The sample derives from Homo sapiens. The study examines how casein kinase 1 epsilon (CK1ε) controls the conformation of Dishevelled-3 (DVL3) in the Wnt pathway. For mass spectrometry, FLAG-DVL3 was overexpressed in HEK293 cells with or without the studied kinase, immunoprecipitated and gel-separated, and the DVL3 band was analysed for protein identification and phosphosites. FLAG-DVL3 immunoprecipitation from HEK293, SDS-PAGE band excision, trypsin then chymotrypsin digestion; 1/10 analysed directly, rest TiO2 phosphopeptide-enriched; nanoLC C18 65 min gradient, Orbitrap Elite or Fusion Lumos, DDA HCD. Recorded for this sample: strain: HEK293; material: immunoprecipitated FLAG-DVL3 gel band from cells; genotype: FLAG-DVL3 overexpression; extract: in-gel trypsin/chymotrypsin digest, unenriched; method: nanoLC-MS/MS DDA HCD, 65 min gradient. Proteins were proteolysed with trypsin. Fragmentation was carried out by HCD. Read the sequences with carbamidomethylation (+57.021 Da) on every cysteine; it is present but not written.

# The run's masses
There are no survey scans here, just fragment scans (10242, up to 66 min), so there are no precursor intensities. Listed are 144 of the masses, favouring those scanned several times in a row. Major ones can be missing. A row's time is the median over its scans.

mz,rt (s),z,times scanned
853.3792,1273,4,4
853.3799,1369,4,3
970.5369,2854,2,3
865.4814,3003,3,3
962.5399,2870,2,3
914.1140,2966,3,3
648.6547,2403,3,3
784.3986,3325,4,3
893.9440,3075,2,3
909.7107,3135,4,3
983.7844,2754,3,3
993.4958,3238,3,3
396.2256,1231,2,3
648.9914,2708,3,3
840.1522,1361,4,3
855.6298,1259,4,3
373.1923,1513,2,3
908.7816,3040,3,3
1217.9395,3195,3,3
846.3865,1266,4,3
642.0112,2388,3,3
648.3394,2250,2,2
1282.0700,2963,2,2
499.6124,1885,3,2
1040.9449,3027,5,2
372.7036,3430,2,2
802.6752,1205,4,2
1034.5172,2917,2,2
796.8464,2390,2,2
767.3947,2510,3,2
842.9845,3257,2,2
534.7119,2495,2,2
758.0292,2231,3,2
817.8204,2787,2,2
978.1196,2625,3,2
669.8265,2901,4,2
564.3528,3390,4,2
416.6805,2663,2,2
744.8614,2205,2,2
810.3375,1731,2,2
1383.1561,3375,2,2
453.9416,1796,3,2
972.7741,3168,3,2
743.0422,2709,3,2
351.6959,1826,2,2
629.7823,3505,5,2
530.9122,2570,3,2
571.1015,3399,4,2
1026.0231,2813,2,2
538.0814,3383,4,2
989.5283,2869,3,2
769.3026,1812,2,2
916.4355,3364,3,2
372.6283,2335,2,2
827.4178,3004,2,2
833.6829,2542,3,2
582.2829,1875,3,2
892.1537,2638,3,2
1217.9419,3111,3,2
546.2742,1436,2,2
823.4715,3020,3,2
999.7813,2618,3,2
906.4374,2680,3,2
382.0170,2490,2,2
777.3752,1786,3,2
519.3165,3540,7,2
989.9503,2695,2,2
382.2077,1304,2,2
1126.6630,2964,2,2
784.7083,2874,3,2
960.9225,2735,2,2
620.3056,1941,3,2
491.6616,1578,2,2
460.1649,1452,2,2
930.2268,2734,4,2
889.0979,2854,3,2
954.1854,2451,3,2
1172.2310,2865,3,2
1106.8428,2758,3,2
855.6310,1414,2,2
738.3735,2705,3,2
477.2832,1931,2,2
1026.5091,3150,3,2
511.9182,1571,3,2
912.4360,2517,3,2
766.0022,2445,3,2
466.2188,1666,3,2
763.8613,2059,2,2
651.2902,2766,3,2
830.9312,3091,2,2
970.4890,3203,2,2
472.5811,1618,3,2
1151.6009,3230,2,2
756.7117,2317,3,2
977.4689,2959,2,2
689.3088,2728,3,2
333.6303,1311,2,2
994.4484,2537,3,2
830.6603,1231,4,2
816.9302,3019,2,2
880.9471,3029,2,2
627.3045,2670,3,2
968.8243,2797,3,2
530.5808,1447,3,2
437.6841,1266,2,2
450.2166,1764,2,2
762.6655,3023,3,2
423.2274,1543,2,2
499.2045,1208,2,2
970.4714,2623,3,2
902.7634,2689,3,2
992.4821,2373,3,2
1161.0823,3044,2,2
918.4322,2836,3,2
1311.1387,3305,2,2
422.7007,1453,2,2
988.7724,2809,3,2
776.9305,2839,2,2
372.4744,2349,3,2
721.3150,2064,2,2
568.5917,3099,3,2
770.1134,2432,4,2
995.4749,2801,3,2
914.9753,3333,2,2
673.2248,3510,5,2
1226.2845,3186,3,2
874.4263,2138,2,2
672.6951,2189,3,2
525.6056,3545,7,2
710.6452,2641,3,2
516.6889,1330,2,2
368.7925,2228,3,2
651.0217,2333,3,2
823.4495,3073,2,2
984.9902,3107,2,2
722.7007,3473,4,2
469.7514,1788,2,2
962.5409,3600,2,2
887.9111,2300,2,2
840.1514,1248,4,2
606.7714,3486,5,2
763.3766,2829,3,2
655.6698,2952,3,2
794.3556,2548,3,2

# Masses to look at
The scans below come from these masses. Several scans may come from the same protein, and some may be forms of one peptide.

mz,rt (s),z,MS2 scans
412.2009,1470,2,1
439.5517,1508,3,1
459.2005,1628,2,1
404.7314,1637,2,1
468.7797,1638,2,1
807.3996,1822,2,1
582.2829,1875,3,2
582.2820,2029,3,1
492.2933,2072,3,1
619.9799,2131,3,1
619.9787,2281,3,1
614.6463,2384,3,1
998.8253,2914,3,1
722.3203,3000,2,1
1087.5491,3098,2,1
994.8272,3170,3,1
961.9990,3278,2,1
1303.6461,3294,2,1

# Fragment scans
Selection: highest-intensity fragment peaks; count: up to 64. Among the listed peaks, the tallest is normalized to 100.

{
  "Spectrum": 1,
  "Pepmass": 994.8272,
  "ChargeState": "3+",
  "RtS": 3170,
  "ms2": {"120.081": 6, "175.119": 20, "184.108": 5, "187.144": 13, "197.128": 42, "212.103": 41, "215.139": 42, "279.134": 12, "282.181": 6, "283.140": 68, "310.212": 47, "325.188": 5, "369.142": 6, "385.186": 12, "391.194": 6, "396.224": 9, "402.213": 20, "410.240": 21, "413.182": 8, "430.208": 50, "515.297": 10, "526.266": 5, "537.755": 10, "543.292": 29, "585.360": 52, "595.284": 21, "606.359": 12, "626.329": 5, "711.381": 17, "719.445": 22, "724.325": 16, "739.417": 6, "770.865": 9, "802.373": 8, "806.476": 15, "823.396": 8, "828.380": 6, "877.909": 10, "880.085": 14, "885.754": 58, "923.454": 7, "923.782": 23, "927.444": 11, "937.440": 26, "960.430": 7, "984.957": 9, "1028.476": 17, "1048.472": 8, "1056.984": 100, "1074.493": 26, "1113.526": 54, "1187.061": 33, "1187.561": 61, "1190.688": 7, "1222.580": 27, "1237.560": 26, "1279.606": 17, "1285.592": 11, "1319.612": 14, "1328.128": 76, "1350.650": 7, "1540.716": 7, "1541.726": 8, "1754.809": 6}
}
Rank 1: ITIPNAFIGSDVVDW(kyn)LYHNVEGFTDR
ID confidence: strong
Protein: Segment polarity protein dishevelled homolog DVL-3 (DVL3, Q92997)
Assignments: {"175.119": "y1", "391.194": "y3", "595.284": "y5", "724.325": "y6", "823.396": "y7", "937.440": "y8", "1074.493": "y9", "537.755": "y9++", "1237.560": "y10", "1350.650": "y11", "1540.716": "y12", "770.865": "y12++", "828.380": "y13++", "1754.809": "y14", "877.909": "y14++", "927.444": "y15++", "984.957": "y16++", "1028.476": "y17++", "1056.984": "y18++", "1113.526": "y19++", "1187.061": "y20++", "1222.580": "y21++", "1279.606": "y22++", "1328.128": "y23++", "885.754": "y23+++", "923.454": "y24+++", "215.139": "b2", "1048.472": "y18-NH3++", "1319.612": "y23-NH3++", "197.128": "b2-H2O", "310.212": "b3-H2O", "739.417": "b7-H2O", "187.144": "a2", "184.108": "internal-PN-CO", "212.103": "internal-PN", "283.140": "internal-PNA", "325.188": "internal-IPN", "396.224": "internal-IPNA", "430.208": "internal-PNAF", "543.292": "internal-PNAFI", "120.081": "immonium F", "1187.561": "y20++ 13C", "1541.726": "y12 13C"}

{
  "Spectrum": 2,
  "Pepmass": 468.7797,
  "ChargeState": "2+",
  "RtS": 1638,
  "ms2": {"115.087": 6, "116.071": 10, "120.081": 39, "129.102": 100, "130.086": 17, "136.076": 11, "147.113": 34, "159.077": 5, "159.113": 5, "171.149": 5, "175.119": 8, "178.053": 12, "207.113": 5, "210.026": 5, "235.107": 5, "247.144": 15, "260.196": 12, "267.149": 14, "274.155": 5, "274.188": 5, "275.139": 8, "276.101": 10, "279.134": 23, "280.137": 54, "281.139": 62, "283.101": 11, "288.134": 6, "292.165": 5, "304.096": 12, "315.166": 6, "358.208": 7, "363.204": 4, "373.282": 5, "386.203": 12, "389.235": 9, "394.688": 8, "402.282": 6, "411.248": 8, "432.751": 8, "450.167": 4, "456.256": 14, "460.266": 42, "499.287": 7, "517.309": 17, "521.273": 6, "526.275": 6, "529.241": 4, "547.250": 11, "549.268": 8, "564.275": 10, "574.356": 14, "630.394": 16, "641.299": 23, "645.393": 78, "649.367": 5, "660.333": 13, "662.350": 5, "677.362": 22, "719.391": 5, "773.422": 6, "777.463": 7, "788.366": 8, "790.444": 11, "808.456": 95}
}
Rank 1: KYASNLLK
ID confidence: very strong
Protein: Segment polarity protein dishevelled homolog DVL-3 (DVL3, Q92997)
Assignments: {"147.113": "y1", "260.196": "y2", "373.282": "y3", "574.356": "y5", "645.393": "y6", "808.456": "y7", "292.165": "b2", "363.204": "b3", "564.275": "b5", "677.362": "b6", "790.444": "b7", "129.102": "y1-H2O", "130.086": "y1-NH3", "274.155": "b2-H2O", "275.139": "b2-NH3", "547.250": "b5-NH3", "660.333": "b6-NH3", "773.422": "b7-NH3", "649.367": "a6", "460.266": "precursor-NH3++", "315.166": "internal-SNL", "386.203": "internal-ASNL", "136.076": "immonium Y"}

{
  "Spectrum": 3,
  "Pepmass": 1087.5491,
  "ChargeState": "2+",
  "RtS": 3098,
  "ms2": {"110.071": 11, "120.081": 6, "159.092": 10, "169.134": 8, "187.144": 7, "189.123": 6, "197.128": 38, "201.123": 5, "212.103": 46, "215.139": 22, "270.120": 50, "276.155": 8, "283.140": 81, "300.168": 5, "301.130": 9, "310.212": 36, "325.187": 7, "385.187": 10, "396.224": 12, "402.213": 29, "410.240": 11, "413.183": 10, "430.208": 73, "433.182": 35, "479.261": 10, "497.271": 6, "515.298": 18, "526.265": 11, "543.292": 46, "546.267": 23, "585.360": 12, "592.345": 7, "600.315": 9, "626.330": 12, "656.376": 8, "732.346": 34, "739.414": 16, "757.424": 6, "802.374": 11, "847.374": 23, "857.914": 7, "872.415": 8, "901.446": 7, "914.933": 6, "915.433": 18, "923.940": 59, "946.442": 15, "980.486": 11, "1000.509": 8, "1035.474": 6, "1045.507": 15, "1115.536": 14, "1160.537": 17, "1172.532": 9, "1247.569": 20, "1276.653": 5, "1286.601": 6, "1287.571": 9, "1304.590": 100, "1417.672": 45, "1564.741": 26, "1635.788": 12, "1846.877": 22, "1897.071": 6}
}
Relative to scan 1, the neutral mass is about 808.38 Da lighter. Shared peaks include scan 1's b2. Moved by the same mass, divided by the ion's charge: scan 1's y12 to 732.346 (y5 here), y14 to 946.442 (y7 here), y23++ to 923.940 (y16++ here).
Rank 1: ITIPNAFIGSDVVDWLYHN
ID confidence: very strong
Protein: Segment polarity protein dishevelled homolog DVL-3 (DVL3, Q92997)
Assignments: {"270.120": "y2", "433.182": "y3", "546.267": "y4", "732.346": "y5", "847.374": "y6", "946.442": "y7", "1045.507": "y8", "1160.537": "y9", "1247.569": "y10", "1304.590": "y11", "1417.672": "y12", "1564.741": "y13", "1635.788": "y14", "1846.877": "y16", "923.940": "y16++", "980.486": "y17++", "215.139": "b2", "757.424": "b7", "1287.571": "y11-NH3", "914.933": "y16-H2O++", "915.433": "y16-NH3++", "197.128": "b2-H2O", "310.212": "b3-H2O", "592.345": "b6-H2O", "739.414": "b7-H2O", "187.144": "a2", "212.103": "internal-PN", "283.140": "internal-PNA", "301.130": "internal-YH", "325.187": "internal-IPN", "396.224": "internal-IPNA", "430.208": "internal-PNAF", "543.292": "internal-PNAFI", "600.315": "internal-PNAFIG", "110.071": "immonium H", "120.081": "immonium F", "159.092": "immonium W"}

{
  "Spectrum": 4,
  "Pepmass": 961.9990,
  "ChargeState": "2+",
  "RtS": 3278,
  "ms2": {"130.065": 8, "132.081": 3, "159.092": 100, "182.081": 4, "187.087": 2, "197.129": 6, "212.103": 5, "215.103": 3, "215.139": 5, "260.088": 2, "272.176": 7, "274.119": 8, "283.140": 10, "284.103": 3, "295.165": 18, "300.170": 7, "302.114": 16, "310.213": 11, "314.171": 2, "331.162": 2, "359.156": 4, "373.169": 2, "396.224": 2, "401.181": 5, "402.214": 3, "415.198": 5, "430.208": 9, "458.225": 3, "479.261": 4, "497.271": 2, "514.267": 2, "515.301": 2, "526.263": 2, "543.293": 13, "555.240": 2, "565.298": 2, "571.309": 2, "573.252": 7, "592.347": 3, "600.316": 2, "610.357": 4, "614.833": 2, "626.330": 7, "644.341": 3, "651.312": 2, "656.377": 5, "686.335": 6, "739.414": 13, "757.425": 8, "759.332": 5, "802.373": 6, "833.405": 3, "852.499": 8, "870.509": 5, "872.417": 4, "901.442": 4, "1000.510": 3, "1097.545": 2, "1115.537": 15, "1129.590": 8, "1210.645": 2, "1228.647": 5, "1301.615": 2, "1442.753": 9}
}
Rank 1: ITIPNAFIGSDVVDWLY
ID confidence: weak
Alternative assignments: ITIPNAFLGSDVVDWLY - weak
Protein: Segment polarity protein dishevelled homolog DVL-3 (DVL3, Q92997) (or a close relative)
Assignments (best match): {"182.081": "y1", "295.165": "y2", "215.139": "b2", "610.357": "b6", "757.425": "b7", "870.509": "b8", "1129.590": "b11", "1228.647": "b12", "1442.753": "b14", "197.129": "b2-H2O", "310.213": "b3-H2O", "592.347": "b6-H2O", "739.414": "b7-H2O", "852.499": "b8-H2O", "1210.645": "b12-H2O", "212.103": "internal-PN", "215.103": "internal-DV", "260.088": "internal-GSD", "272.176": "internal-WL-CO", "274.119": "internal-DW-CO", "283.140": "internal-PNA", "300.170": "internal-WL", "302.114": "internal-DW", "314.171": "internal-DVV", "359.156": "internal-GSDV", "373.169": "internal-IGSD", "396.224": "internal-IPNA", "401.181": "internal-VDW", "415.198": "internal-DWL", "430.208": "internal-PNAF", "514.267": "internal-VDWL", "543.293": "internal-PNAFI", "600.316": "internal-PNAFIG", "159.092": "immonium W"}

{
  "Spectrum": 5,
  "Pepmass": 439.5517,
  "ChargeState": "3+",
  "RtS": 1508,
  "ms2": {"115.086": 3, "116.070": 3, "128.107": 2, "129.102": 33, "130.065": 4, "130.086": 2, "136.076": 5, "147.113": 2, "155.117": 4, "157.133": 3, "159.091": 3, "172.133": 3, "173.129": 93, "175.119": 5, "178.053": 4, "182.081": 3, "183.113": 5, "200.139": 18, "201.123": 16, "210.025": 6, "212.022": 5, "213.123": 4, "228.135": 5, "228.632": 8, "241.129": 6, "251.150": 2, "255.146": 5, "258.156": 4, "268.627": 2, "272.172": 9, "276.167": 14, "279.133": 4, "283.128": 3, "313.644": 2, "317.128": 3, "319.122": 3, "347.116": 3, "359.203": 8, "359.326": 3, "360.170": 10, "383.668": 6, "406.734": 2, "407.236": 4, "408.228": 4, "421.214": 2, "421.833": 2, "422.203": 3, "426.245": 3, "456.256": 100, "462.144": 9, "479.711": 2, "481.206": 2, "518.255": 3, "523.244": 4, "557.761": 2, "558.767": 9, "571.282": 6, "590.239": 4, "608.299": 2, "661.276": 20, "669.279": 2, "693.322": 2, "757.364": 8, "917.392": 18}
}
Rank 1: TVAKCWDPSPR
ID confidence: very strong
Protein: Segment polarity protein dishevelled homolog DVL-3 (DVL3, Q92997)
Assignments: {"175.119": "y1", "272.172": "y2", "359.203": "y3", "456.256": "y4", "228.632": "y4++", "571.282": "y5", "757.364": "y6", "917.392": "y7", "558.767": "y9++", "608.299": "y10++", "201.123": "b2", "523.244": "b9++", "255.146": "y2-NH3", "183.113": "b2-H2O", "173.129": "a2", "200.139": "internal-AK", "319.122": "internal-CW-CO", "347.116": "internal-CW", "360.170": "internal-AKC", "462.144": "internal-CWD", "590.239": "internal-KCWD", "159.091": "immonium W"}

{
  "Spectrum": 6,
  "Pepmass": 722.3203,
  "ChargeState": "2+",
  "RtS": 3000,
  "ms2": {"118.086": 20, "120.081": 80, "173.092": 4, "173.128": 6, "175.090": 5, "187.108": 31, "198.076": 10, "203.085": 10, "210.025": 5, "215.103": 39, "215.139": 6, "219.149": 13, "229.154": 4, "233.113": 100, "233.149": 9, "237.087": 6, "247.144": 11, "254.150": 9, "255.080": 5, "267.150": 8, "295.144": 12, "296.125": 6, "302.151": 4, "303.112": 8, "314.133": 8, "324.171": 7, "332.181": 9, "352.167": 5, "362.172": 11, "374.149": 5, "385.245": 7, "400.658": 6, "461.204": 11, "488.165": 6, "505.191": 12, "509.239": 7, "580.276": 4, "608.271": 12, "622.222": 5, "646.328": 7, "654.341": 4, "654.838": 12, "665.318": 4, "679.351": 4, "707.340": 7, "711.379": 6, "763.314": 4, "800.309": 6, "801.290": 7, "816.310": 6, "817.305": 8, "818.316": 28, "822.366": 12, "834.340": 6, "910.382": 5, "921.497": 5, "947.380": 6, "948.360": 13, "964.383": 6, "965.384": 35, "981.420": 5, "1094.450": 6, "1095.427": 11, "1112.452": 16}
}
Rank 1: MAMGNPSEFFVDV
ID confidence: very strong
Protein: Segment polarity protein dishevelled homolog DVL-3 (DVL3, Q92997) (or a close relative)
Assignments: {"118.086": "y1", "233.113": "y2", "332.181": "y3", "203.085": "b2", "505.191": "b5", "818.316": "b8", "965.384": "b9", "1112.452": "b10", "215.103": "y2-H2O", "488.165": "b5-NH3", "800.309": "b8-H2O", "801.290": "b8-NH3", "947.380": "b9-H2O", "948.360": "b9-NH3", "1094.450": "b10-H2O", "1095.427": "b10-NH3", "175.090": "a2", "219.149": "internal-FV-CO", "247.144": "internal-FV", "267.150": "internal-FF-CO", "295.144": "internal-FF", "296.125": "internal-PSE-H2O", "303.112": "internal-MGN", "314.133": "internal-PSE", "362.172": "internal-FVD", "374.149": "internal-AMGN", "461.204": "internal-PSEF", "509.239": "internal-FFVD", "608.271": "internal-PSEFF", "707.340": "internal-PSEFFV", "120.081": "immonium F"}

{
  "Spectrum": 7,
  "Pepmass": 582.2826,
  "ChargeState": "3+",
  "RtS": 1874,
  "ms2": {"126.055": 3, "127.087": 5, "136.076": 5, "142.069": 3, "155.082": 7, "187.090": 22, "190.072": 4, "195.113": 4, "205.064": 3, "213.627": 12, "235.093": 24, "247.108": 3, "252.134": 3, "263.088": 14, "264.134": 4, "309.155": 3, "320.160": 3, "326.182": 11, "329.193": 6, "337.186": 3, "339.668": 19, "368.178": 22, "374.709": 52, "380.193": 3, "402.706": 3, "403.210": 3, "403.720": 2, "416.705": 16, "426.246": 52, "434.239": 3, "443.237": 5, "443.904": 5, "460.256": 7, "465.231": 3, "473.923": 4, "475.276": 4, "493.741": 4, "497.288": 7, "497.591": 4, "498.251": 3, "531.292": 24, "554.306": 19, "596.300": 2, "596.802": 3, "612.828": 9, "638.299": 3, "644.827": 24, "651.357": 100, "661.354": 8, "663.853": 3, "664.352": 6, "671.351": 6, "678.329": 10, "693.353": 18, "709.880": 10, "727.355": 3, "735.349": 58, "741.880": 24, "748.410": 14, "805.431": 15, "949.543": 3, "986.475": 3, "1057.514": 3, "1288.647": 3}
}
Rank 1: MMPPPPAAM(ox)GPPGAPPGR
ID confidence: very strong
Protein: Segment polarity protein dishevelled homolog DVL-3 (DVL3, Q92997)
Assignments: {"329.193": "y3", "426.246": "y4", "213.627": "y4++", "497.288": "y5", "554.306": "y6", "651.357": "y7", "326.182": "y7++", "748.410": "y8", "374.709": "y8++", "805.431": "y9", "596.300": "y13++", "1288.647": "y14", "644.827": "y14++", "693.353": "y15++", "741.880": "y16++", "263.088": "b2", "612.828": "y14-CH4SO++", "661.354": "y15-CH4SO++", "709.880": "y16-CH4SO++", "235.093": "a2", "127.087": "internal-GP-CO", "155.082": "internal-GP", "195.113": "internal-PP", "205.064": "internal-M(ox)G", "252.134": "internal-GPP", "309.155": "internal-GPPG", "337.186": "internal-PPAA", "434.239": "internal-PPPAA", "460.256": "internal-PPPPA", "531.292": "internal-PPPPAA", "596.802": "y13++ 13C"}

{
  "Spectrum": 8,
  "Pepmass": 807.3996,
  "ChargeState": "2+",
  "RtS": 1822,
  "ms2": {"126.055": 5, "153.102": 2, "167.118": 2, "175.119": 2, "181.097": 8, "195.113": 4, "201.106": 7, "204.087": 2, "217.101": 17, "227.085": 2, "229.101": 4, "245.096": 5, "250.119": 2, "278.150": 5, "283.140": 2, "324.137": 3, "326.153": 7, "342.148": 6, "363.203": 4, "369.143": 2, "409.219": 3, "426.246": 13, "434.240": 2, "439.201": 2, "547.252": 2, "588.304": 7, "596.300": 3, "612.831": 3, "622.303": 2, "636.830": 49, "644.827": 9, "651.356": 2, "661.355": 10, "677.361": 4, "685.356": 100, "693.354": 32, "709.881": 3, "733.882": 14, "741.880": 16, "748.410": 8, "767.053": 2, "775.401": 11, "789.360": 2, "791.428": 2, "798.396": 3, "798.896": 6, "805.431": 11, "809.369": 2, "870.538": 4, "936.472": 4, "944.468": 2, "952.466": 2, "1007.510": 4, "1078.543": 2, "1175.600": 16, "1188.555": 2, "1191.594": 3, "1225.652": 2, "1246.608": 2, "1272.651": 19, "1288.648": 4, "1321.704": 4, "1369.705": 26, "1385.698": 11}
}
Compared with scan 7, this peptide measures about 131.04 Da lighter. Shared peaks include that scan's y4, y7, y8 and y9.
Rank 1: M(ox)PPPPAAMGPPGAPPGR
ID confidence: very strong
Protein: Segment polarity protein dishevelled homolog DVL-3 (DVL3, Q92997)
Assignments: {"175.119": "y1", "426.246": "y4", "651.356": "y7", "748.410": "y8", "805.431": "y9", "936.472": "y10", "1007.510": "y11", "1078.543": "y12", "1175.600": "y13", "588.304": "y13++", "1272.651": "y14", "636.830": "y14++", "1369.705": "y15", "685.356": "y15++", "733.882": "y16++", "245.096": "b2", "342.148": "b3", "439.201": "b4", "809.369": "b8", "1188.555": "b13", "409.219": "y4-NH3", "181.097": "b2-CH4SO", "227.085": "b2-H2O", "278.150": "b3-CH4SO", "324.137": "b3-H2O", "217.101": "a2", "775.401": "precursor-CH4SO++", "798.396": "precursor-H2O++", "167.118": "internal-PP-CO", "195.113": "internal-PP", "363.203": "internal-PPPA", "434.240": "internal-PPPAA", "798.896": "precursor-H2O++ 13C"}

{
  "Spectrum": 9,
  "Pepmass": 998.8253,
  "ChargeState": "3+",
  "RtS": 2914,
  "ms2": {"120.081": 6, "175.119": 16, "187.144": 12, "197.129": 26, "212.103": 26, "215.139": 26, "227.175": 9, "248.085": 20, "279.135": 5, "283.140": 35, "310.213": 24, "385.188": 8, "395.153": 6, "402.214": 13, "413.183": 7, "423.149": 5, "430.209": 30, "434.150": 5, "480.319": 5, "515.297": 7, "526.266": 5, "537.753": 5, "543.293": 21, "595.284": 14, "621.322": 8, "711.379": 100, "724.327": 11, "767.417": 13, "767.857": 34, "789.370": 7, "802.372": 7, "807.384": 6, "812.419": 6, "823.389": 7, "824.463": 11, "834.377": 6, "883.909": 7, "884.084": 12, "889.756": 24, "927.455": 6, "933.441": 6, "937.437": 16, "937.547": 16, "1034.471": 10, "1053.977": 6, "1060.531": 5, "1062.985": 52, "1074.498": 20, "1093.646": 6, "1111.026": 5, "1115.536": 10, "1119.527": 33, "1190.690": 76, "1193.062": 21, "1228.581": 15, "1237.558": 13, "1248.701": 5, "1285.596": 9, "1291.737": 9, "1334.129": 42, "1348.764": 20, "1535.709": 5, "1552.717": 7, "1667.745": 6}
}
Relative to scan 1, this peptide measures about 11.99 Da heavier. Recurring here: scan 1's y1, y5, y6, y7, y8, y9, y9++ and y10. Moved by the same mass, divided by the ion's charge: that scan's y12 to 1552.717, y13++ to 834.377, y14++ to 883.909, y15++ to 933.441, y17++ to 1034.471.
Rank 1: ITIPNAFIGSDVVDW(ox)LYHNVEGFTDR
ID confidence: moderate
Protein: Segment polarity protein dishevelled homolog DVL-3 (DVL3, Q92997), if the peptide is right
Assignments: {"175.119": "y1", "595.284": "y5", "724.327": "y6", "823.389": "y7", "937.437": "y8", "1074.498": "y9", "537.753": "y9++", "1237.558": "y10", "1552.717": "y12", "1667.745": "y13", "834.377": "y13++", "883.909": "y14++", "933.441": "y15++", "1034.471": "y17++", "1062.985": "y18++", "1119.527": "y19++", "1193.062": "y20++", "1228.581": "y21++", "1285.596": "y22++", "1334.129": "y23++", "889.756": "y23+++", "927.455": "y24+++", "215.139": "b2", "767.857": "y12-H2O++", "1053.977": "y18-H2O++", "197.129": "b2-H2O", "310.213": "b3-H2O", "187.144": "a2", "212.103": "internal-PN", "283.140": "internal-PNA", "430.209": "internal-PNAF", "543.293": "internal-PNAFI", "120.081": "immonium F"}

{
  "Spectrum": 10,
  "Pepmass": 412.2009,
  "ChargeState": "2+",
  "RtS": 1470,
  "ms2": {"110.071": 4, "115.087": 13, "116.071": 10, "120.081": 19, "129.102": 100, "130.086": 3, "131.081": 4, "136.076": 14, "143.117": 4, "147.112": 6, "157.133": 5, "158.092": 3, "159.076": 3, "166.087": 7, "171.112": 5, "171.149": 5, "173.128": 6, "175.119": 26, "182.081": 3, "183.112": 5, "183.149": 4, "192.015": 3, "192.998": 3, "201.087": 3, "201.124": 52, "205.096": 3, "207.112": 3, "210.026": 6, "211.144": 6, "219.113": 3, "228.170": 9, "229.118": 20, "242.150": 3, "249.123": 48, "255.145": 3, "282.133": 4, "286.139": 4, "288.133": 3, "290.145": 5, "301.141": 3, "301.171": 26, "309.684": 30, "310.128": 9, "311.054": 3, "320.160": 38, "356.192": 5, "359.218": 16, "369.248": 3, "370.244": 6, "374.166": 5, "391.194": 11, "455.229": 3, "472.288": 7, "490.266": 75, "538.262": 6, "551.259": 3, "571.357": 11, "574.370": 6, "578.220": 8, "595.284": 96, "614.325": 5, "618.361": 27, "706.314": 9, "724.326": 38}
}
Relative to scan 1, this peptide measures about 2159.07 Da lighter. Shared peaks include scan 1's y1, y3, y5 and y6.
Rank 1: VEGFTDR
ID confidence: very strong
Protein: Segment polarity protein dishevelled homolog DVL-3 (DVL3, Q92997)
Assignments: {"175.119": "y1", "290.145": "y2", "391.194": "y3", "538.262": "y4", "595.284": "y5", "724.326": "y6", "229.118": "b2", "286.139": "b3", "158.092": "y1-NH3", "374.166": "y3-NH3", "706.314": "y6-H2O", "201.124": "a2", "120.081": "immonium F"}

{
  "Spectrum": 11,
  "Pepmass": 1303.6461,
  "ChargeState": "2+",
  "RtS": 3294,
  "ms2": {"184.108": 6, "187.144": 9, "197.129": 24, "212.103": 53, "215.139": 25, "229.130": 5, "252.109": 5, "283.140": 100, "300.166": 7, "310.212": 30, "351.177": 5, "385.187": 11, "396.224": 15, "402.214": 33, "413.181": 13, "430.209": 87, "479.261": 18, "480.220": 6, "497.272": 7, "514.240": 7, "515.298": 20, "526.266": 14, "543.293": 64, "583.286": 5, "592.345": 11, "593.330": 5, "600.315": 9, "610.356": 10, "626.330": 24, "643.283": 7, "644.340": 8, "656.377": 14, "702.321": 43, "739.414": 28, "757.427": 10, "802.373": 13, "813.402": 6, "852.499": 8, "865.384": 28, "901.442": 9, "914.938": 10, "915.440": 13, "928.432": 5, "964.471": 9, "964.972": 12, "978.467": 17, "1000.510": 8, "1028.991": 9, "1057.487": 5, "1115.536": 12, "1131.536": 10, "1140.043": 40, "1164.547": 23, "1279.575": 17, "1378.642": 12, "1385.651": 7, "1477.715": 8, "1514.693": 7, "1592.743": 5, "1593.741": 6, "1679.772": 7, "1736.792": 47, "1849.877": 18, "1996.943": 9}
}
Relative to scan 3, the neutral mass is about 432.19 Da heavier. Shared peaks include that scan's b2 and b7. Moved by the same mass: scan 3's y2 to 702.321 (y6 here), y3 to 865.384 (y7 here), y4 to 978.467 (y8 here), y5 to 1164.547 (y9 here), y6 to 1279.575 (y10 here).
Rank 1: ITIPNAFIGSDVVDWLYHNVEGF
ID confidence: very strong
Protein: Segment polarity protein dishevelled homolog DVL-3 (DVL3, Q92997)
Assignments: {"702.321": "y6", "865.384": "y7", "978.467": "y8", "1164.547": "y9", "1279.575": "y10", "1378.642": "y11", "1477.715": "y12", "1592.743": "y13", "1679.772": "y14", "1736.792": "y15", "1849.877": "y16", "1996.943": "y17", "1140.043": "y20++", "215.139": "b2", "610.356": "b6", "757.427": "b7", "1131.536": "y20-NH3++", "197.129": "b2-H2O", "310.212": "b3-H2O", "592.345": "b6-H2O", "593.330": "b6-NH3", "739.414": "b7-H2O", "852.499": "b8-H2O", "187.144": "a2", "283.140": "internal-PNA", "351.177": "internal-HNV", "396.224": "internal-IPNA", "430.209": "internal-PNAF", "480.220": "internal-HNVE", "514.240": "internal-YHNV", "543.293": "internal-PNAFI", "600.315": "internal-PNAFIG", "1593.741": "y13 13C"}

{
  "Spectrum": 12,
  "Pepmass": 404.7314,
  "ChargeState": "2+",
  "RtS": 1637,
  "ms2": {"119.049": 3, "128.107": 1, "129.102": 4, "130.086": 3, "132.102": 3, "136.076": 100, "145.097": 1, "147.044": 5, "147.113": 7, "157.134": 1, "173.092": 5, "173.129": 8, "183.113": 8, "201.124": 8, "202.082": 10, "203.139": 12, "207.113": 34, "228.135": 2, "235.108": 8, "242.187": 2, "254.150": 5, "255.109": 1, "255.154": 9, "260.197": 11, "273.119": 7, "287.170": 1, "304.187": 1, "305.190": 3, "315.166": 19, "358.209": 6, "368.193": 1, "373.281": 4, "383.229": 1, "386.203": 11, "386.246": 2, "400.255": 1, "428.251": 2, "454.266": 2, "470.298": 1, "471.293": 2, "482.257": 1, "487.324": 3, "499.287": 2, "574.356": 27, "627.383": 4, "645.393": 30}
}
Compared with scan 2, the neutral mass is about 128.10 Da lighter. Shared peaks include scan 2's y1, y2, y3, y5 and y6. Shifted by that mass: that scan's b3 to 235.108 (b2 here).
Rank 1: YASNLLK
ID confidence: very strong
Protein: Segment polarity protein dishevelled homolog DVL-3 (DVL3, Q92997)
Assignments: {"147.113": "y1", "260.197": "y2", "373.281": "y3", "487.324": "y4", "574.356": "y5", "645.393": "y6", "235.108": "b2", "129.102": "y1-H2O", "130.086": "y1-NH3", "242.187": "y2-H2O", "470.298": "y4-NH3", "627.383": "y6-H2O", "207.113": "a2", "202.082": "internal-SN", "228.135": "internal-NL", "255.109": "internal-ASN-H2O", "273.119": "internal-ASN", "315.166": "internal-SNL", "386.203": "internal-ASNL", "428.251": "internal-SNLL", "136.076": "immonium Y"}

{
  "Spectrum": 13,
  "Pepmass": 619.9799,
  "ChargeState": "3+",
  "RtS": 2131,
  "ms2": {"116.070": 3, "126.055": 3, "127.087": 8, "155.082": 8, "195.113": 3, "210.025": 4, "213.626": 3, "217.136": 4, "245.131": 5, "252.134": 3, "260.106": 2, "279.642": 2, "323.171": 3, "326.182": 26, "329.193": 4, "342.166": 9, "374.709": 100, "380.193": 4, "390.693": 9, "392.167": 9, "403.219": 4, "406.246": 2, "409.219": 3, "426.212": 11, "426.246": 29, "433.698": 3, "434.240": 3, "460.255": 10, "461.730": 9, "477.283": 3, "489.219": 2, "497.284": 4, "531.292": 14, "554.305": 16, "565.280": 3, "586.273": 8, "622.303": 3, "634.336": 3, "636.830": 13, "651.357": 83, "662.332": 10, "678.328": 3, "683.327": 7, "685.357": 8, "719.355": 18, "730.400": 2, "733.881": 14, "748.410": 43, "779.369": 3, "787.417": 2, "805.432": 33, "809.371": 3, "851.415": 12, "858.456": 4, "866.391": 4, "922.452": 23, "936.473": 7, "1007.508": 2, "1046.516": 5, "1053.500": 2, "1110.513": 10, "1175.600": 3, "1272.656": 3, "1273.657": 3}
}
Compared with scan 7, this peptide measures about 113.09 Da heavier. The peaks in common include that scan's y4++, y5, y6, y7, y7++, y8, y8++ and y9.
Rank 1: LMM(ox)PPPPAAMGPPGAPPGR
ID confidence: strong
Protein: Segment polarity protein dishevelled homolog DVL-3 (DVL3, Q92997)
Assignments: {"329.193": "y3", "426.246": "y4", "213.626": "y4++", "497.284": "y5", "554.305": "y6", "651.357": "y7", "326.182": "y7++", "748.410": "y8", "374.709": "y8++", "805.432": "y9", "403.219": "y9++", "936.473": "y10", "1007.508": "y11", "1175.600": "y13", "1272.656": "y14", "636.830": "y14++", "685.357": "y15++", "733.881": "y16++", "245.131": "b2", "392.167": "b3", "489.219": "b4", "586.273": "b5", "683.327": "b6", "851.415": "b8", "922.452": "b9", "1053.500": "b10", "1110.513": "b11", "409.219": "y4-NH3", "634.336": "y7-NH3", "787.417": "b8-CH4SO", "858.456": "b9-CH4SO", "1046.516": "b11-CH4SO", "217.136": "a2", "127.087": "internal-GP-CO", "155.082": "internal-GP", "195.113": "internal-PP", "252.134": "internal-GPP", "260.106": "internal-AMG", "323.171": "internal-PPGA", "434.240": "internal-PPPAA", "460.255": "internal-PPPPA", "531.292": "internal-PPPPAA", "565.280": "internal-PPPAAM", "1273.657": "y14 13C"}

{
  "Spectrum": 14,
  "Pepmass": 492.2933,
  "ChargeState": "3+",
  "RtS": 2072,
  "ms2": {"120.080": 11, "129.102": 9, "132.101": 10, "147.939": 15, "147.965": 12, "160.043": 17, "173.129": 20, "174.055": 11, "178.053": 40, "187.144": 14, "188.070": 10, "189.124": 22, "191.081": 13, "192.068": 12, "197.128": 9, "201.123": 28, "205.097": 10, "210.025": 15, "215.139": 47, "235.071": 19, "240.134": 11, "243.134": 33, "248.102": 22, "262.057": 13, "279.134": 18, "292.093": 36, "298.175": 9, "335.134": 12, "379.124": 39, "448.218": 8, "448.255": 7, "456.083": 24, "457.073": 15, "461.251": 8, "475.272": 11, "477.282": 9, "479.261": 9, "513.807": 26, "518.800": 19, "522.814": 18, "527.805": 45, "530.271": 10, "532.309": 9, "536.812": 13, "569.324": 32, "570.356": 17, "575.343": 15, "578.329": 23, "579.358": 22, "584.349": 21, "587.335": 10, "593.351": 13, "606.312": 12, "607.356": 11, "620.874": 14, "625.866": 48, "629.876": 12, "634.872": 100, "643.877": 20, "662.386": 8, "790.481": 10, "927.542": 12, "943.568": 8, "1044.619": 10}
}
Rank 1: EIVHKPGPITLTVA
ID confidence: moderate
Protein: Segment polarity protein dishevelled homolog DVL-3 (DVL3, Q92997), if the peptide is right
Assignments: {"189.124": "y2", "243.134": "b2", "479.261": "b4", "240.134": "b4++", "607.356": "b5", "536.812": "b10++", "593.351": "b11++", "643.877": "b12++", "461.251": "b4-H2O", "477.282": "b9-H2O++", "527.805": "b10-H2O++", "584.349": "b11-H2O++", "634.872": "b12-H2O++", "215.139": "a2", "579.358": "a5"}

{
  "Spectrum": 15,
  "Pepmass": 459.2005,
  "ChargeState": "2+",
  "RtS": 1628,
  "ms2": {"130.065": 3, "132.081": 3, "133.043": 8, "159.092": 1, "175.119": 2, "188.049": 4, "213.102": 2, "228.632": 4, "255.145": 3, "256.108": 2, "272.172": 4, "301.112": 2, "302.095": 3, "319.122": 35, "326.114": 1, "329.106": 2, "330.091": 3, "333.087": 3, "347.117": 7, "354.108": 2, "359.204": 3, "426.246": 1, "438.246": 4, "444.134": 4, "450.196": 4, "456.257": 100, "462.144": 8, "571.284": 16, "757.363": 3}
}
Compared with scan 5, this peptide measures about 399.25 Da lighter. The peaks in common include that scan's y1, y2, y3, y4, y4++, y5 and y6.
Rank 1: CWDPSPR
ID confidence: very strong
Protein: Segment polarity protein dishevelled homolog DVL-3 (DVL3, Q92997)
Assignments: {"175.119": "y1", "272.172": "y2", "359.204": "y3", "456.257": "y4", "228.632": "y4++", "571.284": "y5", "757.363": "y6", "347.117": "b2", "462.144": "b3", "255.145": "y2-NH3", "438.246": "y4-H2O", "329.106": "b2-H2O", "444.134": "b3-H2O", "133.043": "a1", "319.122": "a2", "450.196": "precursor-H2O++", "159.092": "immonium W"}

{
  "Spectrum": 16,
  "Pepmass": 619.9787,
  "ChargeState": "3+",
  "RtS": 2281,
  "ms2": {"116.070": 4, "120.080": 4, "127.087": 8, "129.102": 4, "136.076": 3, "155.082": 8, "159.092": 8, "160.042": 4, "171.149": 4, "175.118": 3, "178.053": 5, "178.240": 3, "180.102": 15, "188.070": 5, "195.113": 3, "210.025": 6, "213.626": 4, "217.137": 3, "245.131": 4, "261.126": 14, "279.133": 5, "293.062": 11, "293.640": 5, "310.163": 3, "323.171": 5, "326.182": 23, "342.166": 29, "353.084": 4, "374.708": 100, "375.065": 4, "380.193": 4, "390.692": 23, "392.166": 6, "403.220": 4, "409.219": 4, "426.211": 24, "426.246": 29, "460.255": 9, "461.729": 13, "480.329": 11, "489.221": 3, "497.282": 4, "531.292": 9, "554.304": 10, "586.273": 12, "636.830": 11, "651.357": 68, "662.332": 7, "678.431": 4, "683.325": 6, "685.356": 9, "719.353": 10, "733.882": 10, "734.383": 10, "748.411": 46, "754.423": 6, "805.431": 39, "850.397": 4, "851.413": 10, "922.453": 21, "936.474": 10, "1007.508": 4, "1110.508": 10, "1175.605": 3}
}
Same precursor as scan 13, but 3 min later. A modification may sit on another residue here, which would move the fragments between the two sites. The peaks in common include that scan's y9, y9++, y10, y11, y13, y14++, y15++ and y16++.
Rank 1: LM(ox)MPPPPAAMGPPGAPPGR
ID confidence: moderate
Alternative assignments: LMM(ox)PPPPAAMGPPGAPPGR - very weak
Protein: Segment polarity protein dishevelled homolog DVL-3 (DVL3, Q92997)
Assignments (best match): {"175.118": "y1", "426.246": "y4", "213.626": "y4++", "497.282": "y5", "554.304": "y6", "651.357": "y7", "326.182": "y7++", "748.411": "y8", "374.708": "y8++", "805.431": "y9", "403.220": "y9++", "936.474": "y10", "1007.508": "y11", "1175.605": "y13", "636.830": "y14++", "685.356": "y15++", "733.882": "y16++", "261.126": "b2", "392.166": "b3", "489.221": "b4", "586.273": "b5", "683.325": "b6", "851.413": "b8", "922.453": "b9", "1110.508": "b11", "409.219": "y4-NH3", "127.087": "internal-GP-CO", "155.082": "internal-GP", "195.113": "internal-PP", "323.171": "internal-PPGA", "460.255": "internal-PPPPA", "531.292": "internal-PPPPAA", "734.383": "y16++ 13C"}

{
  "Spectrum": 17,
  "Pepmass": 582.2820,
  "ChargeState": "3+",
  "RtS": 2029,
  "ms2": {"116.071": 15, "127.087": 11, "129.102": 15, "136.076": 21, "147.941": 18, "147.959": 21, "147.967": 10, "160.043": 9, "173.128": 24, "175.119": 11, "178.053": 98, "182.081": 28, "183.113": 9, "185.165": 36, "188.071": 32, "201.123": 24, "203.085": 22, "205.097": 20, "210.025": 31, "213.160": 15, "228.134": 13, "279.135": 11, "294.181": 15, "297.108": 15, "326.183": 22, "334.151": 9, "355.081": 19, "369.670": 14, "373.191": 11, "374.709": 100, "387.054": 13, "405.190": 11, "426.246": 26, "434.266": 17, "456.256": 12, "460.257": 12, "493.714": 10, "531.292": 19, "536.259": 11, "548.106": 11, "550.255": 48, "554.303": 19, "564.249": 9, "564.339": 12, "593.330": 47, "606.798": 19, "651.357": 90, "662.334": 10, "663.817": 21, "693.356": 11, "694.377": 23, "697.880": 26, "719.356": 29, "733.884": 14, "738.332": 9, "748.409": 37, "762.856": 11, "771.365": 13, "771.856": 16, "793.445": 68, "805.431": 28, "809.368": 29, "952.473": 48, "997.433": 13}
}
Same precursor as scan 7, but 3 min later. A modification may sit on another residue here, which would move the fragments between the two sites. The peaks in common include scan 7's y4, y6, y7, y7++, y8, y8++ and y9.
Rank 1: M(ox)MPPPPAAMGPPGAPPGR
ID confidence: moderate
Alternative assignments: MM(ox)PPPPAAMGPPGAPPGR - very weak
Protein: Segment polarity protein dishevelled homolog DVL-3 (DVL3, Q92997)
Assignments (best match): {"175.119": "y1", "426.246": "y4", "554.303": "y6", "651.357": "y7", "326.183": "y7++", "748.409": "y8", "374.709": "y8++", "805.431": "y9", "733.884": "y16++", "738.332": "b7", "809.368": "b8", "997.433": "b10", "460.257": "internal-PPPPA", "531.292": "internal-PPPPAA"}

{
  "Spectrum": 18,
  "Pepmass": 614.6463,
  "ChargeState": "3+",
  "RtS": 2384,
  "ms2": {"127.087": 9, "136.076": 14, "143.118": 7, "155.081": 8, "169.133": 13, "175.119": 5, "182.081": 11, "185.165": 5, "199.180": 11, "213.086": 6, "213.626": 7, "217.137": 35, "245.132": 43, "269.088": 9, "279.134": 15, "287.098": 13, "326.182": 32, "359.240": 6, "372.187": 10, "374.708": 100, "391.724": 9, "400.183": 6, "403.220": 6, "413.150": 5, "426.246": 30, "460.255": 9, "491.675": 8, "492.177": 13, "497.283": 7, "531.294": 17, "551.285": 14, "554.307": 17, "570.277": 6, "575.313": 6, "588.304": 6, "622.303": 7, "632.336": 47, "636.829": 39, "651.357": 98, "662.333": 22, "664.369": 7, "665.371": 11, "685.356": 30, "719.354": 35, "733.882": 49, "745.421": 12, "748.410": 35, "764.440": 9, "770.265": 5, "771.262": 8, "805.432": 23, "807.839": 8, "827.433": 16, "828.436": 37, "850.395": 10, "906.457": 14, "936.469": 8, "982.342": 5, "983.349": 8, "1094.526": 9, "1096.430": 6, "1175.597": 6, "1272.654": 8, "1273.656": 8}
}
Compared with scan 13, this peptide measures about 16.00 Da lighter. The peaks in common include scan 13's y9, y9++, y10, y13, y14, y14++, y15++ and y16++. Shifted by that mass: that scan's b5 to 570.277, b9 to 906.457, b11 to 1094.526.
Rank 1: LMMPPPPAAMGPPGAPPGR
ID confidence: very strong
Protein: Segment polarity protein dishevelled homolog DVL-3 (DVL3, Q92997)
Assignments: {"175.119": "y1", "426.246": "y4", "213.626": "y4++", "497.283": "y5", "554.307": "y6", "651.357": "y7", "326.182": "y7++", "748.410": "y8", "374.708": "y8++", "805.432": "y9", "403.220": "y9++", "936.469": "y10", "1175.597": "y13", "588.304": "y13++", "1272.654": "y14", "636.829": "y14++", "685.356": "y15++", "733.882": "y16++", "245.132": "b2", "570.277": "b5", "906.457": "b9", "1094.526": "b11", "217.137": "a2", "127.087": "internal-GP-CO", "155.081": "internal-GP", "460.255": "internal-PPPPA", "531.294": "internal-PPPPAA", "1273.656": "y14 13C"}

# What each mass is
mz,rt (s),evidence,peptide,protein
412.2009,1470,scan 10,VEGFTDR,DVL3
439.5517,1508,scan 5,TVAKCWDPSPR,DVL3
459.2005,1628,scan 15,CWDPSPR,DVL3
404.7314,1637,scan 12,YASNLLK,DVL3
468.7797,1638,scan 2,KYASNLLK,DVL3
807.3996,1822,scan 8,M(ox)PPPPAAMGPPGAPPGR,DVL3
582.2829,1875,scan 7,MMPPPPAAM(ox)GPPGAPPGR,DVL3
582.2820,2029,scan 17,M(ox)MPPPPAAMGPPGAPPGR (site uncertain),DVL3
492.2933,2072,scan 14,EIVHKPGPITLTVA (uncertain),"DVL3, if the peptide is right"
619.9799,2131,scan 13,LMM(ox)PPPPAAMGPPGAPPGR,DVL3
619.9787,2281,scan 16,LM(ox)MPPPPAAMGPPGAPPGR (site uncertain),DVL3
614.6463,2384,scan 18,LMMPPPPAAMGPPGAPPGR,DVL3
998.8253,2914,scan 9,ITIPNAFIGSDVVDW(ox)LYHNVEGFTDR (uncertain),"DVL3, if the peptide is right"
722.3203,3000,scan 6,MAMGNPSEFFVDV,DVL3 (or a close relative)
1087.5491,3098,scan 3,ITIPNAFIGSDVVDWLYHN,DVL3
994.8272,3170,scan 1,ITIPNAFIGSDVVDW(kyn)LYHNVEGFTDR,DVL3
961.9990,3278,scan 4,ITIPNAFIGSDVVDWLY (I or L uncertain),DVL3 (or a close relative)
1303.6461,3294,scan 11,ITIPNAFIGSDVVDWLYHNVEGF,DVL3

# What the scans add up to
- Scans 1, 2, 3, 4, 5, 6, 7, 8, 10, 11, 12, 13, 15, 16, 17 and 18: 13 peptides of Segment polarity protein dishevelled homolog DVL-3 (DVL3, Q92997). These scans cover residues 332-342, 436-461, 466-473, 667-685 and 703-715 of its 716 residues. 2 of the peptides could also come from a close relative. Scans 9 and 14 may belong here too.